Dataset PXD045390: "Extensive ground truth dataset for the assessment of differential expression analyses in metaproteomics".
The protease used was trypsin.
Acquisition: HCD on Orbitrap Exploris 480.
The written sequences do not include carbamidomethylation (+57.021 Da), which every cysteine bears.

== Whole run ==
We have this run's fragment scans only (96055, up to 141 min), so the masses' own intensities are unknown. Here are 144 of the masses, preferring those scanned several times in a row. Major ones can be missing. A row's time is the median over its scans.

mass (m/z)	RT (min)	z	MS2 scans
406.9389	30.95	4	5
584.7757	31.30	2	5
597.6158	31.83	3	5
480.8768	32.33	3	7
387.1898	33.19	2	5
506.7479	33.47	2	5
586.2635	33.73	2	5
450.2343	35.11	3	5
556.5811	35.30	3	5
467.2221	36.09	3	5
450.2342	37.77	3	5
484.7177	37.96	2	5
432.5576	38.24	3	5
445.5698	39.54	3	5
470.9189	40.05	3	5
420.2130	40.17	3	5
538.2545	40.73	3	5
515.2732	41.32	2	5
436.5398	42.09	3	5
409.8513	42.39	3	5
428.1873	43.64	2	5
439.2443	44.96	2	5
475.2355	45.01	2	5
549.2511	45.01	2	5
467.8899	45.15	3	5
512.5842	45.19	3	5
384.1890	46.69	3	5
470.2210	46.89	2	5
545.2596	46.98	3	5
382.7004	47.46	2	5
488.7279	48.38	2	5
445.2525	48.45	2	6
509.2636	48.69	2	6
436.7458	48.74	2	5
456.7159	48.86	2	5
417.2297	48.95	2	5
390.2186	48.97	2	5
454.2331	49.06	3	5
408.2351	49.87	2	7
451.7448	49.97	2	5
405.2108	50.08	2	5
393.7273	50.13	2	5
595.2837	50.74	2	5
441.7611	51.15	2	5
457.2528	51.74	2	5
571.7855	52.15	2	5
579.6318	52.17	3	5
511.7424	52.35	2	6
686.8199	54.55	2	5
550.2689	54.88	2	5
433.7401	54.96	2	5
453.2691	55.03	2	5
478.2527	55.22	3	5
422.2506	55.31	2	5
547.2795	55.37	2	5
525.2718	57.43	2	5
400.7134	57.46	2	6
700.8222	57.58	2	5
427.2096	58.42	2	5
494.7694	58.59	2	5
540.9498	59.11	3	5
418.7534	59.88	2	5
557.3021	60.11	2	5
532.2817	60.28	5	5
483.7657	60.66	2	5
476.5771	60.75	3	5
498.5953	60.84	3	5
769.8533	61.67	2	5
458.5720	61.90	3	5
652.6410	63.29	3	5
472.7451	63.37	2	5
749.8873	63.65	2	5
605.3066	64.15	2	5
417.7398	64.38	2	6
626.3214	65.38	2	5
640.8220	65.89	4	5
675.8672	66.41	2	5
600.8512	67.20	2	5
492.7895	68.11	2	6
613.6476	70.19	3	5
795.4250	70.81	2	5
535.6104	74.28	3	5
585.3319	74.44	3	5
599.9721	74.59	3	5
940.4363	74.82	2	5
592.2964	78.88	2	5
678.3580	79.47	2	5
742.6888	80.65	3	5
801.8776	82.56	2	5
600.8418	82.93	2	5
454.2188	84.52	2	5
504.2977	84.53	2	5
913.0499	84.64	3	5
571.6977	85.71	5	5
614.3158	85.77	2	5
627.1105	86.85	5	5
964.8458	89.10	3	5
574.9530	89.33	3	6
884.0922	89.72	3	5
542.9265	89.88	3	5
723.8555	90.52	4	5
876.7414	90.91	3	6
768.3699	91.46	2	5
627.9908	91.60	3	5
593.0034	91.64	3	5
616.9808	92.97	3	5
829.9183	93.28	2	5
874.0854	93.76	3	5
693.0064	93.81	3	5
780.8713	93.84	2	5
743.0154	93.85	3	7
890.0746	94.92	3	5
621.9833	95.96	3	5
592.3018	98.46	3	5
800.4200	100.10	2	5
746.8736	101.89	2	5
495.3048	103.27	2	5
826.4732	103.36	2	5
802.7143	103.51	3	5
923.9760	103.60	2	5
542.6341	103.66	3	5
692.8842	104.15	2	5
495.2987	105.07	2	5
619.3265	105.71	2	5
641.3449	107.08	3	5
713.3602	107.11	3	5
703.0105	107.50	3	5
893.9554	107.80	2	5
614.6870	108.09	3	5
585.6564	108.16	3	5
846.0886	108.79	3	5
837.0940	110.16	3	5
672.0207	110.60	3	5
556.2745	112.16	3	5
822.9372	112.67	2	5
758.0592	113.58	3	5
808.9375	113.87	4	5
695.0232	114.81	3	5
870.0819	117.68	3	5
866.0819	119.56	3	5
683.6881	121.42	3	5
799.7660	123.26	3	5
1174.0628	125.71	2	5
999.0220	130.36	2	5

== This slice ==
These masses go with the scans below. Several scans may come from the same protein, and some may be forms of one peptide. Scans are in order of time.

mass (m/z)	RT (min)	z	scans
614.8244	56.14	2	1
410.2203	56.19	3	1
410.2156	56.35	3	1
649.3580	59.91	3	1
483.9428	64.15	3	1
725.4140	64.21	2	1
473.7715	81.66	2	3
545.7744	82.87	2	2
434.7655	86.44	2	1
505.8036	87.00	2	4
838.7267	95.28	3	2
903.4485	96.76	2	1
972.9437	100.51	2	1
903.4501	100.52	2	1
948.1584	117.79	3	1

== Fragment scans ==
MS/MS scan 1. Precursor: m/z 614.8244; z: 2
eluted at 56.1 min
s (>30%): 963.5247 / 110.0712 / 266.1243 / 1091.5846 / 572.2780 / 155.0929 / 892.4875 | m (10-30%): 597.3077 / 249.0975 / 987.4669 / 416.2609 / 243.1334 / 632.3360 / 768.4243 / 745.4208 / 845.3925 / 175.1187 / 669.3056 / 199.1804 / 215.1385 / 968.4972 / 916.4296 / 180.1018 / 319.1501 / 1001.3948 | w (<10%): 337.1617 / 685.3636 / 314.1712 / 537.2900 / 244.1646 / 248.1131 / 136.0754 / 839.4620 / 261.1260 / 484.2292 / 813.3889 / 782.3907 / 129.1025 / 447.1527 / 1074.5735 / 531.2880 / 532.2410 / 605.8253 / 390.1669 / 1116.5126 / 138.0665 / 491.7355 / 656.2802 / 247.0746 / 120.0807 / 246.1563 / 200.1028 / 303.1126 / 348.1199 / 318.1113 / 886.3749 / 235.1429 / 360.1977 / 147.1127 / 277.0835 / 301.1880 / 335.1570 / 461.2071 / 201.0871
Peptide call: HQAFLTDAVAR
Match confidence: 0.99
Assigned peaks: 963.52 = y9, 110.07 = Imm-H, 266.12 = b2, 1091.58 = y10, 892.49 = y8, 597.31 = b5, 249.10 = b2-17, 416.26 = y4, 632.34 = y6, 745.42 = y7, 175.12 = y1, 215.14 = internal-LT, 319.15 = b3-18, 337.16 = b3, 537.29 = y10-18^2, 248.11 = b2-18, 484.23 = b4, 813.39 = b7, 531.29 = y5, 605.83 = precursor-18^2, 120.08 = Imm-F, 246.16 = y2, 200.10 = internal-QA
Another precursor seems to contribute: IEAACIPDNAR, charge 2, m/z 615.30; its peaks: 243.13 = b2, 314.17 = b3, 360.20 = y3, 572.28 = y5, 685.36 = y6, 845.39 = y7, 916.43 = y8, 987.47 = y9, 1116.51 = y10

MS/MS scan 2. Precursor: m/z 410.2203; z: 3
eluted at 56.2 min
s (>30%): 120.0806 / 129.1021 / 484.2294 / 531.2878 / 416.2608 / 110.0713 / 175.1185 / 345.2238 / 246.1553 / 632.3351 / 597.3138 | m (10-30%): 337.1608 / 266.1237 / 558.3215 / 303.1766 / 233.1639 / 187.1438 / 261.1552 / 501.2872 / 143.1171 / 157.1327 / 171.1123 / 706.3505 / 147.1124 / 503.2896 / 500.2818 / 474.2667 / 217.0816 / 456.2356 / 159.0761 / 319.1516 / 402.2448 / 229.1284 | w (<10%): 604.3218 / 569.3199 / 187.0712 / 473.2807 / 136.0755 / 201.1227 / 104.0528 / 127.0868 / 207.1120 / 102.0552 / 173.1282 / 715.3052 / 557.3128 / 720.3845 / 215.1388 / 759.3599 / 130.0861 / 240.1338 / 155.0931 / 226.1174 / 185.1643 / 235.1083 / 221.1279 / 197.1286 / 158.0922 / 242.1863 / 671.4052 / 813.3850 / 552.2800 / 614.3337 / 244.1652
Same neutral mass as scan 1, in a different charge state and at about the same time. Shared peaks include that scan's b4, b5, b7, y1, y2, y4, y5 and y6.
Peptide call: HQAFLTDAVAR
Match confidence: 0.99
Assigned peaks: 120.08 = Imm-F, 484.23 = b4, 531.29 = y5, 416.26 = y4, 110.07 = Imm-H, 175.12 = y1, 345.22 = y3, 246.16 = y2, 632.34 = y6, 597.31 = b5, 337.16 = b3, 266.12 = b2, 187.14 = internal-LT-28, 143.12 = internal-AV-28, 171.11 = internal-AV, 217.08 = internal-TD, 456.24 = a4, 159.08 = internal-DA-28, 319.15 = b3-18, 229.13 = y2-17, 569.32 = a5, 187.07 = internal-DA, 215.14 = internal-LT, 197.13 = internal-LT-18, 158.09 = y1-17, 813.39 = b7

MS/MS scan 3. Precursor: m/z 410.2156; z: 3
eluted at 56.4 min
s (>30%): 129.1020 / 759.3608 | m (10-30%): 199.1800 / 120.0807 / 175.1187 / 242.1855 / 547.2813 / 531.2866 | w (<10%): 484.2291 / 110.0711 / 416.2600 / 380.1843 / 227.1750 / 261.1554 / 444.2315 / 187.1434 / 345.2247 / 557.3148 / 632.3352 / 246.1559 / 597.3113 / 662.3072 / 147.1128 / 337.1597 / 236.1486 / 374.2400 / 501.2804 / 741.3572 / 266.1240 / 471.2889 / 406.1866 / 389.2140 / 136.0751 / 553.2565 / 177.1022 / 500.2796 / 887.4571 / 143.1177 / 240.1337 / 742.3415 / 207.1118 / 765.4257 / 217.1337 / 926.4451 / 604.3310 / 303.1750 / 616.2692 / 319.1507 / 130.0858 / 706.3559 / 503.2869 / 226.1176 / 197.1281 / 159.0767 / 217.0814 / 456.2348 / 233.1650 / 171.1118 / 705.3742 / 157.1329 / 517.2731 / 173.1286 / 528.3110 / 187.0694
The same neutral mass as scan 1, at another charge and at about the same time. Shared peaks include that scan's b3, b4, b5, y1, y2, y4, y5 and y6.
Peptide call: HQAFLTDAVAR
Match confidence: 0.90
Assigned peaks: 120.08 = Imm-F, 175.12 = y1, 531.29 = y5, 484.23 = b4, 110.07 = Imm-H, 416.26 = y4, 345.22 = y3, 632.34 = y6, 246.16 = y2, 597.31 = b5, 337.16 = b3, 266.12 = b2, 319.15 = b3-18, 456.23 = a4
Another precursor seems to contribute: ILLKPDGTVDR, charge 3, m/z 409.58; its peaks: 227.18 = b2, 389.21 = y3, 547.28 = y5, 662.31 = y6, 759.36 = y7, 887.46 = y8

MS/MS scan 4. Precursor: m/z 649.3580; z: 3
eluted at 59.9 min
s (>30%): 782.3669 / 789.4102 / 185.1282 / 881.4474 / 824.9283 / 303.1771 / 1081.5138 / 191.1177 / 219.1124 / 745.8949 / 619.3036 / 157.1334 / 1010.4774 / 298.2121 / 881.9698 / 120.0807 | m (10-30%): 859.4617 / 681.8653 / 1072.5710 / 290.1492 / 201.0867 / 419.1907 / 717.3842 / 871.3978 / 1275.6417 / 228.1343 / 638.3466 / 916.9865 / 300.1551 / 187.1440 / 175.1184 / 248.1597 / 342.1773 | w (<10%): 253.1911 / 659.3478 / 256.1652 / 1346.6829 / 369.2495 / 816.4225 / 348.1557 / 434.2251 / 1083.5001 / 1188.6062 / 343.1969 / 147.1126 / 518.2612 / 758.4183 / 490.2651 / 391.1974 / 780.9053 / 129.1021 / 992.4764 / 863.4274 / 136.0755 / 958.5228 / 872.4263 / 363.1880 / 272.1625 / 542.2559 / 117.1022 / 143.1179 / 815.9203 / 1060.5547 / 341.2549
Peptide call: IALASGASGLTVHPRPDQR
Match confidence: 0.50
Close rivals: LALASGASGLTVHPRPDQR, 0.50
Assigned peaks (first sequence): 789.41 = y15^2, 185.13 = b2, 824.93 = y16^2, 303.18 = y2, 745.89 = y14^2, 157.13 = a2, 298.21 = b3, 681.87 = y12^2, 717.38 = y13^2, 916.99 = y18^2, 175.12 = y1, 256.17 = internal-ALA, 369.25 = b4, 816.42 = y16-17^2, 343.20 = internal-ALAS, 272.16 = internal-LAS, 815.92 = y16-18^2, 341.25 = a4
Another precursor seems to contribute: AFAEVYGQADTK, charge 2, m/z 650.31; its peaks: 147.11 = y1, 219.11 = b2, 248.16 = y2, 290.15 = b3, 363.19 = y3, 419.19 = b4, 434.23 = y4, 518.26 = b5, 619.30 = y6, 782.37 = y7, 1010.48 = y9, 1081.51 = y10

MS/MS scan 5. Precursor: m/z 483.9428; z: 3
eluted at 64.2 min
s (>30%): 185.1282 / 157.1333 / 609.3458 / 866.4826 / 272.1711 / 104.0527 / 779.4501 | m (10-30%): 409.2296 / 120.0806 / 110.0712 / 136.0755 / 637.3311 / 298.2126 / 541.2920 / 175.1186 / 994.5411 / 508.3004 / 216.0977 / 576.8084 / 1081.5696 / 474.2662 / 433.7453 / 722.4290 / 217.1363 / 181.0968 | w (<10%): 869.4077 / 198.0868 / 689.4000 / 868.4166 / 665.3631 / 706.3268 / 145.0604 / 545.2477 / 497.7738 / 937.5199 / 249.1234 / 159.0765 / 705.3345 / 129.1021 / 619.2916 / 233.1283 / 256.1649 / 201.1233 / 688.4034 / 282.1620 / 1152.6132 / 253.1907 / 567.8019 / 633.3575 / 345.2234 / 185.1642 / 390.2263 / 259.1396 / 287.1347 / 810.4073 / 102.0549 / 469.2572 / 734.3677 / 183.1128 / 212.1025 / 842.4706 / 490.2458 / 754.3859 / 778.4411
Peptide call: IALASGASGLTVHPR
Match confidence: 0.50
Close rivals: LALASGASGLTVHPR, 0.50
Assigned peaks (first sequence): 185.13 = b2, 157.13 = a2, 609.35 = y5, 866.48 = y8, 272.17 = y2, 779.45 = y7, 409.23 = y3, 110.07 = Imm-H, 298.21 = b3, 541.29 = y11^2, 175.12 = y1, 994.54 = y10, 508.30 = y4, 216.10 = internal-ASG, 576.81 = y12^2, 1081.57 = y11, 433.75 = y8^2, 722.43 = y6, 198.09 = internal-ASG-18, 145.06 = internal-SG, 497.77 = y10^2, 937.52 = y9, 159.08 = internal-AS, 256.16 = internal-ALA, 201.12 = internal-TV, 1152.61 = y12, 567.80 = y12-18^2, 390.23 = y7^2, 287.13 = internal-ASGA, 183.11 = internal-TV-18

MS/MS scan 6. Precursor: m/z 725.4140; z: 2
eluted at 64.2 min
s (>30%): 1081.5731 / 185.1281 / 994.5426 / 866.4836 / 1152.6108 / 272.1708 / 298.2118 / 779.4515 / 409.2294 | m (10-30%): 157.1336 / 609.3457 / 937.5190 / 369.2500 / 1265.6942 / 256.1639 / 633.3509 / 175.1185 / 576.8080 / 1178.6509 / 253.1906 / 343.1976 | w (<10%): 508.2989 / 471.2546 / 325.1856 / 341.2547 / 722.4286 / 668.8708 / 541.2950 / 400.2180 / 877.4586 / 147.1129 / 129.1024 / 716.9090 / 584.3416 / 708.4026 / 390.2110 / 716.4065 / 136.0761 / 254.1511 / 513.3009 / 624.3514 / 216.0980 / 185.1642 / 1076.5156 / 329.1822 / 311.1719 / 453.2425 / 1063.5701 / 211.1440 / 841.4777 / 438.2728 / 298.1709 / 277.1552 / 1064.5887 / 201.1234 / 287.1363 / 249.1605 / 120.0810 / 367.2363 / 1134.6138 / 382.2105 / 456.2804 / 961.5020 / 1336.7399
Peptide call: IALASGASGLTVHPR
Match confidence: 0.50
Close rivals: LALASGASGLTVHPR, 0.50
Assigned peaks (first sequence): 1081.57 = y11, 185.13 = b2, 994.54 = y10, 866.48 = y8, 1152.61 = y12, 272.17 = y2, 298.21 = b3, 779.45 = y7, 409.23 = y3, 157.13 = a2, 609.35 = y5, 937.52 = y9, 369.25 = b4, 1265.69 = y13, 256.16 = internal-ALA, 633.35 = y13^2, 175.12 = y1, 576.81 = y12^2, 1178.65 = b13, 343.20 = internal-ALAS, 508.30 = y4, 341.25 = a4, 722.43 = y6, 668.87 = y14^2, 541.30 = y11^2, 716.91 = precursor-18^2+i, 584.34 = b7, 716.41 = precursor-18^2, 513.30 = b6, 624.35 = y13-18^2, 216.10 = internal-ASG, 329.18 = internal-LASG, 1063.57 = y11-18, 841.48 = b10, 438.27 = b5-18, 201.12 = internal-TV, 287.14 = internal-ASGA, 456.28 = b5, 1336.74 = y14

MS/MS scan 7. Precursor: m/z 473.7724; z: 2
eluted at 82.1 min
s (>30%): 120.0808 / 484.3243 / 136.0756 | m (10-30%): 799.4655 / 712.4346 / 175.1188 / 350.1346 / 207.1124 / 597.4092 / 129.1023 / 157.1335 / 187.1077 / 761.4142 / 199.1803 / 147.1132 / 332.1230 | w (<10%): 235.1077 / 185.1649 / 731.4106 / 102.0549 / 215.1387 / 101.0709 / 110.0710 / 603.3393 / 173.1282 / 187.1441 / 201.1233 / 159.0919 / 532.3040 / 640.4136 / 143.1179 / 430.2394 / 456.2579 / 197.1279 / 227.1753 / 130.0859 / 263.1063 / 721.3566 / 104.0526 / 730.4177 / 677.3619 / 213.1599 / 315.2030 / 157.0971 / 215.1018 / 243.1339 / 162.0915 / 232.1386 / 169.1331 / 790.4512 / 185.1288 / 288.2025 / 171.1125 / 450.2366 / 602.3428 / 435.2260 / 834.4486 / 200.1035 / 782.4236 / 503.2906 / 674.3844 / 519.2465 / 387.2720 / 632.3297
Peptide call: FSDLPVIR
Match confidence: 0.99
Assigned peaks: 120.08 = Imm-F, 484.32 = y4, 799.47 = y7, 712.43 = y6, 175.12 = y1, 350.13 = b3, 207.11 = a2, 597.41 = y5, 332.12 = b3-18, 235.11 = b2, 185.16 = internal-VI-28, 197.13 = internal-PV, 213.16 = internal-VI, 169.13 = internal-PV-28, 288.20 = y2, 387.27 = y3

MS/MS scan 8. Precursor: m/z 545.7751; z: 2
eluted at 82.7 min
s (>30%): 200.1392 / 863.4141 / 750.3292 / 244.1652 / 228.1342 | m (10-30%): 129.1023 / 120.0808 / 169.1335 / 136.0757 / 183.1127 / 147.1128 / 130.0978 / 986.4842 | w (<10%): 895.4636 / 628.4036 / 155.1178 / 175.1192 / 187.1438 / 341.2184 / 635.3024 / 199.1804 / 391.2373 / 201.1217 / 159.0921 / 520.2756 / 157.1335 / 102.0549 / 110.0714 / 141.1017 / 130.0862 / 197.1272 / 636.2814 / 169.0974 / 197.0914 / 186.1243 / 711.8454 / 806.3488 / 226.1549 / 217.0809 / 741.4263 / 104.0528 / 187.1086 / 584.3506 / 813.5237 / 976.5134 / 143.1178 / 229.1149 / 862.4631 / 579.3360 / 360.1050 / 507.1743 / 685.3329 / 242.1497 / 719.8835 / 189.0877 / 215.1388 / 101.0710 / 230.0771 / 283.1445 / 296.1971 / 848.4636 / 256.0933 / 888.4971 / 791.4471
Peptide call: NLIDDEFPK
Match confidence: 0.99
Assigned peaks: 200.14 = a2, 863.41 = y7, 750.33 = y6, 244.17 = y2, 228.13 = b2, 129.10 = y1-18, 120.08 = Imm-F, 147.11 = y1, 341.22 = b3, 635.30 = y5, 391.24 = y3, 520.28 = y4, 102.05 = Imm-E, 130.09 = y1-17, 226.15 = y2-18, 360.11 = internal-DDE, 507.17 = internal-DDEF

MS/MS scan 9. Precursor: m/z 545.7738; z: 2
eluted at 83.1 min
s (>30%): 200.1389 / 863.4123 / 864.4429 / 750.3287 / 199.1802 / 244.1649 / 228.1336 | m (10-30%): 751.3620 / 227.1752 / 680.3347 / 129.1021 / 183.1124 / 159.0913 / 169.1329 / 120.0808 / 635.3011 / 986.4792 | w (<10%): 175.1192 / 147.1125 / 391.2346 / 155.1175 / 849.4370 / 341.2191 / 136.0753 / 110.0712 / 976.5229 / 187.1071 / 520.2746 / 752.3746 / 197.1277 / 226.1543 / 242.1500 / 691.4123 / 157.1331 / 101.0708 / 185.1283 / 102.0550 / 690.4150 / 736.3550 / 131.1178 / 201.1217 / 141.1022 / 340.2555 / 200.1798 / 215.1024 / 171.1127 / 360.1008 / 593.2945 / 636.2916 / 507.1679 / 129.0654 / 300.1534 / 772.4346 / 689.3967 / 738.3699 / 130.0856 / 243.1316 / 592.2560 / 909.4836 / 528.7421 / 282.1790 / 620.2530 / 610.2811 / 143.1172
The same precursor as scan 8 and at about the same time. The peaks in common include that scan's b3, y1, y2, y3, y4, y5, y6 and y7.
Peptide call: NLIDDEFPK
Match confidence: 0.99
Assigned peaks: 200.14 = a2, 863.41 = y7, 750.33 = y6, 199.18 = internal-LI-28, 244.16 = y2, 228.13 = b2, 227.18 = internal-LI, 129.10 = y1-18, 120.08 = Imm-F, 635.30 = y5, 147.11 = y1, 391.23 = y3, 341.22 = b3, 520.27 = y4, 226.15 = y2-18, 102.06 = Imm-E, 360.10 = internal-DDE, 507.17 = internal-DDEF, 130.09 = y1-17

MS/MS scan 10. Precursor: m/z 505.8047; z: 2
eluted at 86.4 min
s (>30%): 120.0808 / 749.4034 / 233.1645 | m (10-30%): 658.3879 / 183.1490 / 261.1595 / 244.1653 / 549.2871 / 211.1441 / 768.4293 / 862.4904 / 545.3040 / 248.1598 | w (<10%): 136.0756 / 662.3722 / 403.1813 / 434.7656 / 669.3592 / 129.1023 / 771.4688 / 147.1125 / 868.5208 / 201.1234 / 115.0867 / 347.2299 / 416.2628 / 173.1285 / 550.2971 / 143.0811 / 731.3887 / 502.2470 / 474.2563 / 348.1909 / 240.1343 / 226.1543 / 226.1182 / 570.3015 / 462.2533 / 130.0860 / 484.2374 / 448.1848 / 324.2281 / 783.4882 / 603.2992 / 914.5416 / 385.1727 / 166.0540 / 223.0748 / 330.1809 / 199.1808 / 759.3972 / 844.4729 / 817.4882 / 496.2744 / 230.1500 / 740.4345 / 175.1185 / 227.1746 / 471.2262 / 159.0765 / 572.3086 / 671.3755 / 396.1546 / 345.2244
Peptide call: AAPILEALGR
Match confidence: 0.90
Assigned peaks: 658.39 = y6, 545.30 = y5, 434.77 = y8^2, 771.47 = y7, 868.52 = y8, 115.09 = a2, 416.26 = y4, 143.08 = b2, 240.13 = b3, 175.12 = y1, 345.22 = y3
Another precursor seems to contribute: FLSLSDVTK, charge 2, m/z 505.28; its peaks: 147.11 = y1, 248.16 = y2, 261.16 = b2, 347.23 = y3, 348.19 = b3, 462.25 = y4, 549.29 = y5, 662.37 = y6, 749.40 = y7, 862.49 = y8

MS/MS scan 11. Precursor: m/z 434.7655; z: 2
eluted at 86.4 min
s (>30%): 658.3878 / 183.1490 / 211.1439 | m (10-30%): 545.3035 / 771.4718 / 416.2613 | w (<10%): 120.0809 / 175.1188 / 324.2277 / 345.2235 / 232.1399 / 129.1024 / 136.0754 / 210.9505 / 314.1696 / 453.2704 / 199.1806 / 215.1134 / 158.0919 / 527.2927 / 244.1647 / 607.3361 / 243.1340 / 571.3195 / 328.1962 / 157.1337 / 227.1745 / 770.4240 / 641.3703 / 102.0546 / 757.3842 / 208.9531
Relative to scan 10, the neutral mass is about 142.08 Da lighter. The peaks in common include scan 10's y1, y3, y4, y5, y6 and y7.
Peptide call: PILEALGR
Match confidence: 0.95
Assigned peaks: 658.39 = y6, 183.15 = a2, 211.14 = b2, 545.30 = y5, 771.47 = y7, 416.26 = y4, 175.12 = y1, 324.23 = b3, 345.22 = y3, 232.14 = y2, 314.17 = internal-LEA, 453.27 = b4, 199.18 = internal-IL-28, 215.11 = y2-17, 158.09 = y1-17, 527.29 = y5-18, 243.13 = internal-LE, 328.20 = y3-17, 227.17 = internal-IL, 102.05 = Imm-E

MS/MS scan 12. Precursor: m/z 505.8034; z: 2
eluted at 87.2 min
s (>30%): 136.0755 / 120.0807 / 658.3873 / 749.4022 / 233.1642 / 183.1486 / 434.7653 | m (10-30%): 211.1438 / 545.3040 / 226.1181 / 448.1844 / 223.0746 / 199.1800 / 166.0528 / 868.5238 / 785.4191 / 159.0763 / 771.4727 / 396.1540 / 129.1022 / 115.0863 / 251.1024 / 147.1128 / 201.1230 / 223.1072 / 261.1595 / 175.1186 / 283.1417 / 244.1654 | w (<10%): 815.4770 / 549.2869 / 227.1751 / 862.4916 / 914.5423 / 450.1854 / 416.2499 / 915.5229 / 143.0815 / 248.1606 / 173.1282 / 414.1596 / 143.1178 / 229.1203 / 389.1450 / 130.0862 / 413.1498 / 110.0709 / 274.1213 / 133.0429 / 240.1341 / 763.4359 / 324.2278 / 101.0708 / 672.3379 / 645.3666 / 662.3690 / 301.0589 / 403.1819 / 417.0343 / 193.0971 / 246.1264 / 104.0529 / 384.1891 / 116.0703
The same precursor as scan 10. Shared peaks include that scan's b2, b3, y1, y5, y6, y7, y8 and y8^2.
Peptide call: AAPILEALGR
Match confidence: 0.99
Assigned peaks: 658.39 = y6, 434.77 = y8^2, 545.30 = y5, 868.52 = y8, 771.47 = y7, 115.09 = a2, 175.12 = y1, 143.08 = b2, 240.13 = b3
Another precursor seems to contribute: FLSLSDVTK, charge 2, m/z 505.28; its peaks: 147.11 = y1, 248.16 = y2, 261.16 = b2, 549.29 = y5, 662.37 = y6, 749.40 = y7, 862.49 = y8

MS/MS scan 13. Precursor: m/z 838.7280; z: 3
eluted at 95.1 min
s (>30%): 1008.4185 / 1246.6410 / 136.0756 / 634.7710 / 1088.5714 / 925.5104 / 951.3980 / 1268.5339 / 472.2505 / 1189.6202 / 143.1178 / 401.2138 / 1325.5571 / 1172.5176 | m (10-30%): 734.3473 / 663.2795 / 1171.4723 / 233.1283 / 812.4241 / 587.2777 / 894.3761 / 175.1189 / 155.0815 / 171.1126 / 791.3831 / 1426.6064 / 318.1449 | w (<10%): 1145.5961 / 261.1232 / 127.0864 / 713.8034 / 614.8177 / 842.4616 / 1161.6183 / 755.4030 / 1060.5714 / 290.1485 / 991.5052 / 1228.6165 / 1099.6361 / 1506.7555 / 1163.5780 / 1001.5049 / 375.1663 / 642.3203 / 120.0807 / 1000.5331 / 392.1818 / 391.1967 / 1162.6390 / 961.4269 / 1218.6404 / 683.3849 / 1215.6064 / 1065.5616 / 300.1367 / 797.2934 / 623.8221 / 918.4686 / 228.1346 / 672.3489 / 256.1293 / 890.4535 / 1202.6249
Peptide call: AVGADRIELYTGPYGGCFDAPER
Match confidence: 0.99
Assigned peaks: 1008.42 = y9, 1246.64 = b12, 136.08 = Imm-Y, 634.77 = y11^2, 1088.57 = b10, 925.51 = b9, 951.40 = y8, 1268.53 = y11, 472.25 = y4, 1189.62 = b11, 143.12 = a2, 401.21 = y3, 1325.56 = y12, 734.35 = y6, 663.28 = y12^2, 1171.47 = y10, 233.13 = internal-PY-28, 812.42 = b8, 587.28 = y5, 894.38 = y7, 175.12 = y1, 155.08 = internal-GP, 171.11 = b2, 1426.61 = y13, 318.14 = internal-GPY, 261.12 = internal-PY, 127.09 = internal-GP-28, 713.80 = y13^2, 614.82 = b12-18^2, 1161.62 = a11, 1060.57 = a10, 1506.76 = b14, 375.17 = internal-GPYG, 120.08 = Imm-F, 1218.64 = a12, 683.38 = b7, 623.82 = b12^2, 228.13 = b3, 672.35 = b13^2, 256.13 = internal-TGP

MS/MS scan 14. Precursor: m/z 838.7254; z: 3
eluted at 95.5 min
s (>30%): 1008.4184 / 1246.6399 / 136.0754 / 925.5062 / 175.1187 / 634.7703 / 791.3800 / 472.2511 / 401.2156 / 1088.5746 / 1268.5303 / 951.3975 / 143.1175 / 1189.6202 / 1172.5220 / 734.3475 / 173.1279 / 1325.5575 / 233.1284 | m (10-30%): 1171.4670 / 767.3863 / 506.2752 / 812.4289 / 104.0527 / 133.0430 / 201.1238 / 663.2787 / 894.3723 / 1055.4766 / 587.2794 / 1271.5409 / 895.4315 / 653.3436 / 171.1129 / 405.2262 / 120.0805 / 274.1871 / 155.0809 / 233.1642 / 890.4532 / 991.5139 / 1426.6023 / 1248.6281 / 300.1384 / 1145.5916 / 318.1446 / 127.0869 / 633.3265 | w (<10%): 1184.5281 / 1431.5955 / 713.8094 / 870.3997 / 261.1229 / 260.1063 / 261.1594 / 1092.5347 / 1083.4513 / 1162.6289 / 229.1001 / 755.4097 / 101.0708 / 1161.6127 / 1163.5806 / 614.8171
The same precursor as scan 13 and at about the same time. Recurring here: that scan's y9, y10, y11, y11^2, y12, y12^2, y13 and y13^2.
Peptide call: AVGADRIELYTGPYGGCFDAPER
Match confidence: 0.99
Assigned peaks: 1008.42 = y9, 1246.64 = b12, 136.08 = Imm-Y, 925.51 = b9, 175.12 = y1, 634.77 = y11^2, 472.25 = y4, 401.22 = y3, 1088.57 = b10, 1268.53 = y11, 951.40 = y8, 143.12 = a2, 1189.62 = b11, 1172.52 = y21^2, 734.35 = y6, 1325.56 = y12, 233.13 = internal-PY-28, 1171.47 = y10, 812.43 = b8, 133.04 = Imm-C(cam), 663.28 = y12^2, 894.37 = y7, 587.28 = y5, 171.11 = b2, 120.08 = Imm-F, 155.08 = internal-GP, 1426.60 = y13, 318.14 = internal-GPY, 127.09 = internal-GP-28, 713.81 = y13^2, 261.12 = internal-PY, 614.82 = b12-18^2

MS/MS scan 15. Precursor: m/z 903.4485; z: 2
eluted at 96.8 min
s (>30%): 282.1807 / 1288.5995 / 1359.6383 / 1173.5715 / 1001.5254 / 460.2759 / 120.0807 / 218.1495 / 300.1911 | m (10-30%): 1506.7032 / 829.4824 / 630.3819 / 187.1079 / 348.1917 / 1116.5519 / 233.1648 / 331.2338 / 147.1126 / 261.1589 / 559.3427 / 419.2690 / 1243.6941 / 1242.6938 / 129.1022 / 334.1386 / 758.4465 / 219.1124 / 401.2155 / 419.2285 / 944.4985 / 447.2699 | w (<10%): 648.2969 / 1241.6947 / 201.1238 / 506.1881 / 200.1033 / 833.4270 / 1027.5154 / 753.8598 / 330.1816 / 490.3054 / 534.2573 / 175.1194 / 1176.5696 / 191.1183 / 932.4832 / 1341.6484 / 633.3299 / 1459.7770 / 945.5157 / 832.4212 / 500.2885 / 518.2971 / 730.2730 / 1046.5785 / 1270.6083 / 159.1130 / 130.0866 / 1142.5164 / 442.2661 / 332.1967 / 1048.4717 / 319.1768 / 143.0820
Peptide call: VSLFADGDGDAQAVEIAK
Match confidence: 0.99
Assigned peaks: 282.18 = b3-18, 1288.60 = y13, 1359.64 = y14, 1173.57 = y12, 1001.53 = y10, 460.28 = y4, 120.08 = Imm-F, 218.15 = y2, 300.19 = b3, 1506.70 = y15, 829.48 = y8, 630.38 = y6, 187.11 = b2, 348.19 = internal-SLF, 1116.55 = y11, 233.16 = internal-LF-28, 331.23 = y3, 147.11 = y1, 261.16 = internal-LF, 559.34 = y5, 129.10 = y1-18, 334.14 = internal-FAD, 758.45 = y7, 219.11 = internal-FA, 419.23 = internal-SLFA, 944.50 = y9, 201.12 = y2-17, 200.10 = internal-AQ, 753.86 = y15^2, 330.18 = internal-SLF-18, 490.31 = a5, 191.12 = internal-FA-28, 633.33 = b6, 500.29 = b5-18, 518.30 = b5, 159.11 = a2, 130.09 = y1-17, 442.27 = y4-18, 332.20 = internal-LFA

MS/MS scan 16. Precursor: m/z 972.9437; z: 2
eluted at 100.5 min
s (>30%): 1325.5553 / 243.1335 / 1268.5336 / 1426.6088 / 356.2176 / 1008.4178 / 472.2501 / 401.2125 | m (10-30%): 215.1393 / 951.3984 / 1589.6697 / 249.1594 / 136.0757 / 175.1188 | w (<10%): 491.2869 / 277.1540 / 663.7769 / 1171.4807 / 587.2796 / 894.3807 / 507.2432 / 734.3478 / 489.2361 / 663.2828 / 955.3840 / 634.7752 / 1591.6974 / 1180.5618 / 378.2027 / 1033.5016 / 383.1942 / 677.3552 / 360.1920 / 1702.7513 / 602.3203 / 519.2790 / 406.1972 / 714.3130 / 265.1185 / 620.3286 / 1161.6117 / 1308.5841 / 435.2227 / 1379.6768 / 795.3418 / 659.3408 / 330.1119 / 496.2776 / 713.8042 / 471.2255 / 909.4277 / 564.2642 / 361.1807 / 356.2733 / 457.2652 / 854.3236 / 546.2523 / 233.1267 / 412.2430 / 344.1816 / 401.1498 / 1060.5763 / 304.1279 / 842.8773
Relative to scan 14, this peptide measures about 569.28 Da lighter. Shared peaks include that scan's y9, y10, y11, y11^2, y12, y12^2, y13 and y13^2. Moved by the same mass: that scan's b9 to 356.22 (b3 here), b11 to 620.33 (b5 here), b12 to 677.36 (b6 here).
Peptide call: IELYTGPYGGCFDAPER
Match confidence: 0.99
Assigned peaks: 1325.56 = y12, 243.13 = b2, 1268.53 = y11, 1426.61 = y13, 356.22 = b3, 1008.42 = y9, 472.25 = y4, 401.21 = y3, 215.14 = a2, 951.40 = y8, 1589.67 = y14, 249.16 = internal-LY-28, 136.08 = Imm-Y, 175.12 = y1, 491.29 = a4, 277.15 = internal-LY, 1171.48 = y10, 587.28 = y5, 894.38 = y7, 507.24 = internal-ELYT, 734.35 = y6, 663.28 = y12^2, 634.78 = y11^2, 378.20 = internal-LYT, 1033.50 = b10-18, 677.36 = b6, 360.19 = internal-LYT-18, 1702.75 = y15, 602.32 = b5-18, 519.28 = b4, 406.20 = internal-ELY, 265.12 = internal-YT, 620.33 = b5, 435.22 = internal-LYTG, 795.34 = y14^2, 659.34 = b6-18, 713.80 = y13^2, 842.88 = y15-18^2

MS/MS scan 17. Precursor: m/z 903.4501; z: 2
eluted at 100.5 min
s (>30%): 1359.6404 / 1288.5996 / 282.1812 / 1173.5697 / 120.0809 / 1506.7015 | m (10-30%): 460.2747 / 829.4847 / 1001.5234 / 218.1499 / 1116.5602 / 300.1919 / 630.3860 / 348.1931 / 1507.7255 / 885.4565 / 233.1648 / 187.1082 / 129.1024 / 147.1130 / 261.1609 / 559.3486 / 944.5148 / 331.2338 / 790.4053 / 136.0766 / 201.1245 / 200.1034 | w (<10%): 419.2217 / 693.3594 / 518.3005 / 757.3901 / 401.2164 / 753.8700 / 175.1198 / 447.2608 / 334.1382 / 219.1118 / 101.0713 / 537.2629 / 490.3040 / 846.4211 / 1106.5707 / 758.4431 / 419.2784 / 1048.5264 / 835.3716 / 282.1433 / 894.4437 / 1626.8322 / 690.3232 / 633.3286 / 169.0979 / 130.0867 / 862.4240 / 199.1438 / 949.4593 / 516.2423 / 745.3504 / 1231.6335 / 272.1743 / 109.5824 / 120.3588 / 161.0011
Same precursor as scan 15, but 4 min later. The peaks in common include scan 15's y9, y10, y11, y12, y13, y14, y15 and y15^2.
Peptide call: VSLFADGDGDAQAVEIAK
Match confidence: 0.99
Assigned peaks: 1359.64 = y14, 1288.60 = y13, 282.18 = b3-18, 1173.57 = y12, 120.08 = Imm-F, 1506.70 = y15, 460.27 = y4, 829.48 = y8, 1001.52 = y10, 218.15 = y2, 1116.56 = y11, 300.19 = b3, 630.39 = y6, 348.19 = internal-SLF, 233.16 = internal-LF-28, 187.11 = b2, 129.10 = y1-18, 147.11 = y1, 261.16 = internal-LF, 559.35 = y5, 944.51 = y9, 331.23 = y3, 201.12 = y2-17, 200.10 = internal-AQ, 518.30 = b5, 753.87 = y15^2, 447.26 = b4, 334.14 = internal-FAD, 219.11 = internal-FA, 101.07 = Imm-Q, 490.30 = a5, 758.44 = y7, 894.44 = precursor-18^2, 633.33 = b6, 169.10 = b2-18, 130.09 = y1-17, 745.35 = y15-17^2

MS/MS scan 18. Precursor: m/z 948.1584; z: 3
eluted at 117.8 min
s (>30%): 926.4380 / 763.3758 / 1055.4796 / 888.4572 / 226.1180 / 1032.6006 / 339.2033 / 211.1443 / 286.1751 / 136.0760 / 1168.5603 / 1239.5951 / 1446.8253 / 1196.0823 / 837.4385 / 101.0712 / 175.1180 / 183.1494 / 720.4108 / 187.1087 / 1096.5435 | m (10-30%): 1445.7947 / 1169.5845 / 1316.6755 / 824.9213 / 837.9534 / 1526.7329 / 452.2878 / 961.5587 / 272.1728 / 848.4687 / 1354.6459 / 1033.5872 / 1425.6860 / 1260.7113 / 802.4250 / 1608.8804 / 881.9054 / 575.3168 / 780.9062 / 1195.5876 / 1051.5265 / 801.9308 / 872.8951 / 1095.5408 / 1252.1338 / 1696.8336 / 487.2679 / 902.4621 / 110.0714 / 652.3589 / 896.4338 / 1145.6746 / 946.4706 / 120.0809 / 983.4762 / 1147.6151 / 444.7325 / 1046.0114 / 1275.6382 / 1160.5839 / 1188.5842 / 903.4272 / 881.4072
Peptide call: IPQLAEVSIGHGLTADALEYGMAETVR isolated at M+1
Match confidence: 0.90
Assigned peaks: 926.44 = y8, 763.38 = y7, 1055.48 = y9, 226.12 = internal-PQ, 339.20 = b3, 211.14 = b2, 136.08 = Imm-Y, 1168.56 = y10, 1239.60 = y11, 1196.08 = y23^2+i, 837.44 = b17^2, 101.07 = Imm-Q, 175.12 = y1, 183.15 = a2, 1169.58 = b23^2, 1526.73 = y14, 452.29 = b4, 1354.65 = y12, 1425.69 = y13, 575.32 = y5, 1195.59 = y23^2, 801.93 = b16^2, 1095.54 = y21^2, 1252.13 = y24^2, 1696.83 = y16, 110.07 = Imm-H, 652.36 = b6, 1046.01 = y20^2, 1275.64 = b25-18^2, 1160.58 = b23-18^2
Another precursor seems to contribute: SVVYGQDIAIEALSTSIK, charge 2, m/z 947.51; its peaks: 187.11 = b2, 286.18 = b3, 848.47 = y8, 961.56 = y9, 1032.60 = y10, 1145.67 = y11, 1260.71 = y12

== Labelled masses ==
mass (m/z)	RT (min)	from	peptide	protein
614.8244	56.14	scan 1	HQAFLTDAVAR	pdxJ
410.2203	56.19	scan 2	HQAFLTDAVAR	pdxJ
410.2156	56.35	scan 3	HQAFLTDAVAR	pdxJ
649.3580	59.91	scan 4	IALASGASGLTVHPRPDQR (I or L uncertain)	pdxJ
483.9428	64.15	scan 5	IALASGASGLTVHPR (I or L uncertain)	pdxJ
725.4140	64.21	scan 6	IALASGASGLTVHPR (I or L uncertain)	pdxJ
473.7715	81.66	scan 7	FSDLPVIR	pdxJ
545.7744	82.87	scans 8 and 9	NLIDDEFPK	pdxJ
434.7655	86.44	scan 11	PILEALGR	pdxJ
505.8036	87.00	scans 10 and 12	AAPILEALGR	pdxJ
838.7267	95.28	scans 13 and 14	AVGADRIELYTGPYGGCFDAPER	pdxJ
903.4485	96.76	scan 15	VSLFADGDGDAQAVEIAK	pdxJ
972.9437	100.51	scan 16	IELYTGPYGGCFDAPER	pdxJ
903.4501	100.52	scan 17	VSLFADGDGDAQAVEIAK	pdxJ
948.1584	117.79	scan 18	IPQLAEVSIGHGLTADALEYGMAETVR isolated at M+1	-

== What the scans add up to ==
- Scans 1, 2, 3, 4, 5, 6, 7, 8, 9, 10, 11, 12, 13, 14, 15, 16 and 17: 10 peptides of Pyridoxine 5'-phosphate synthase (pdxJ, Q1MEB7, Rhizobium johnstonii). These scans cover residues 32-50, 54-70, 116-126 and 134-184 of its 250 residues.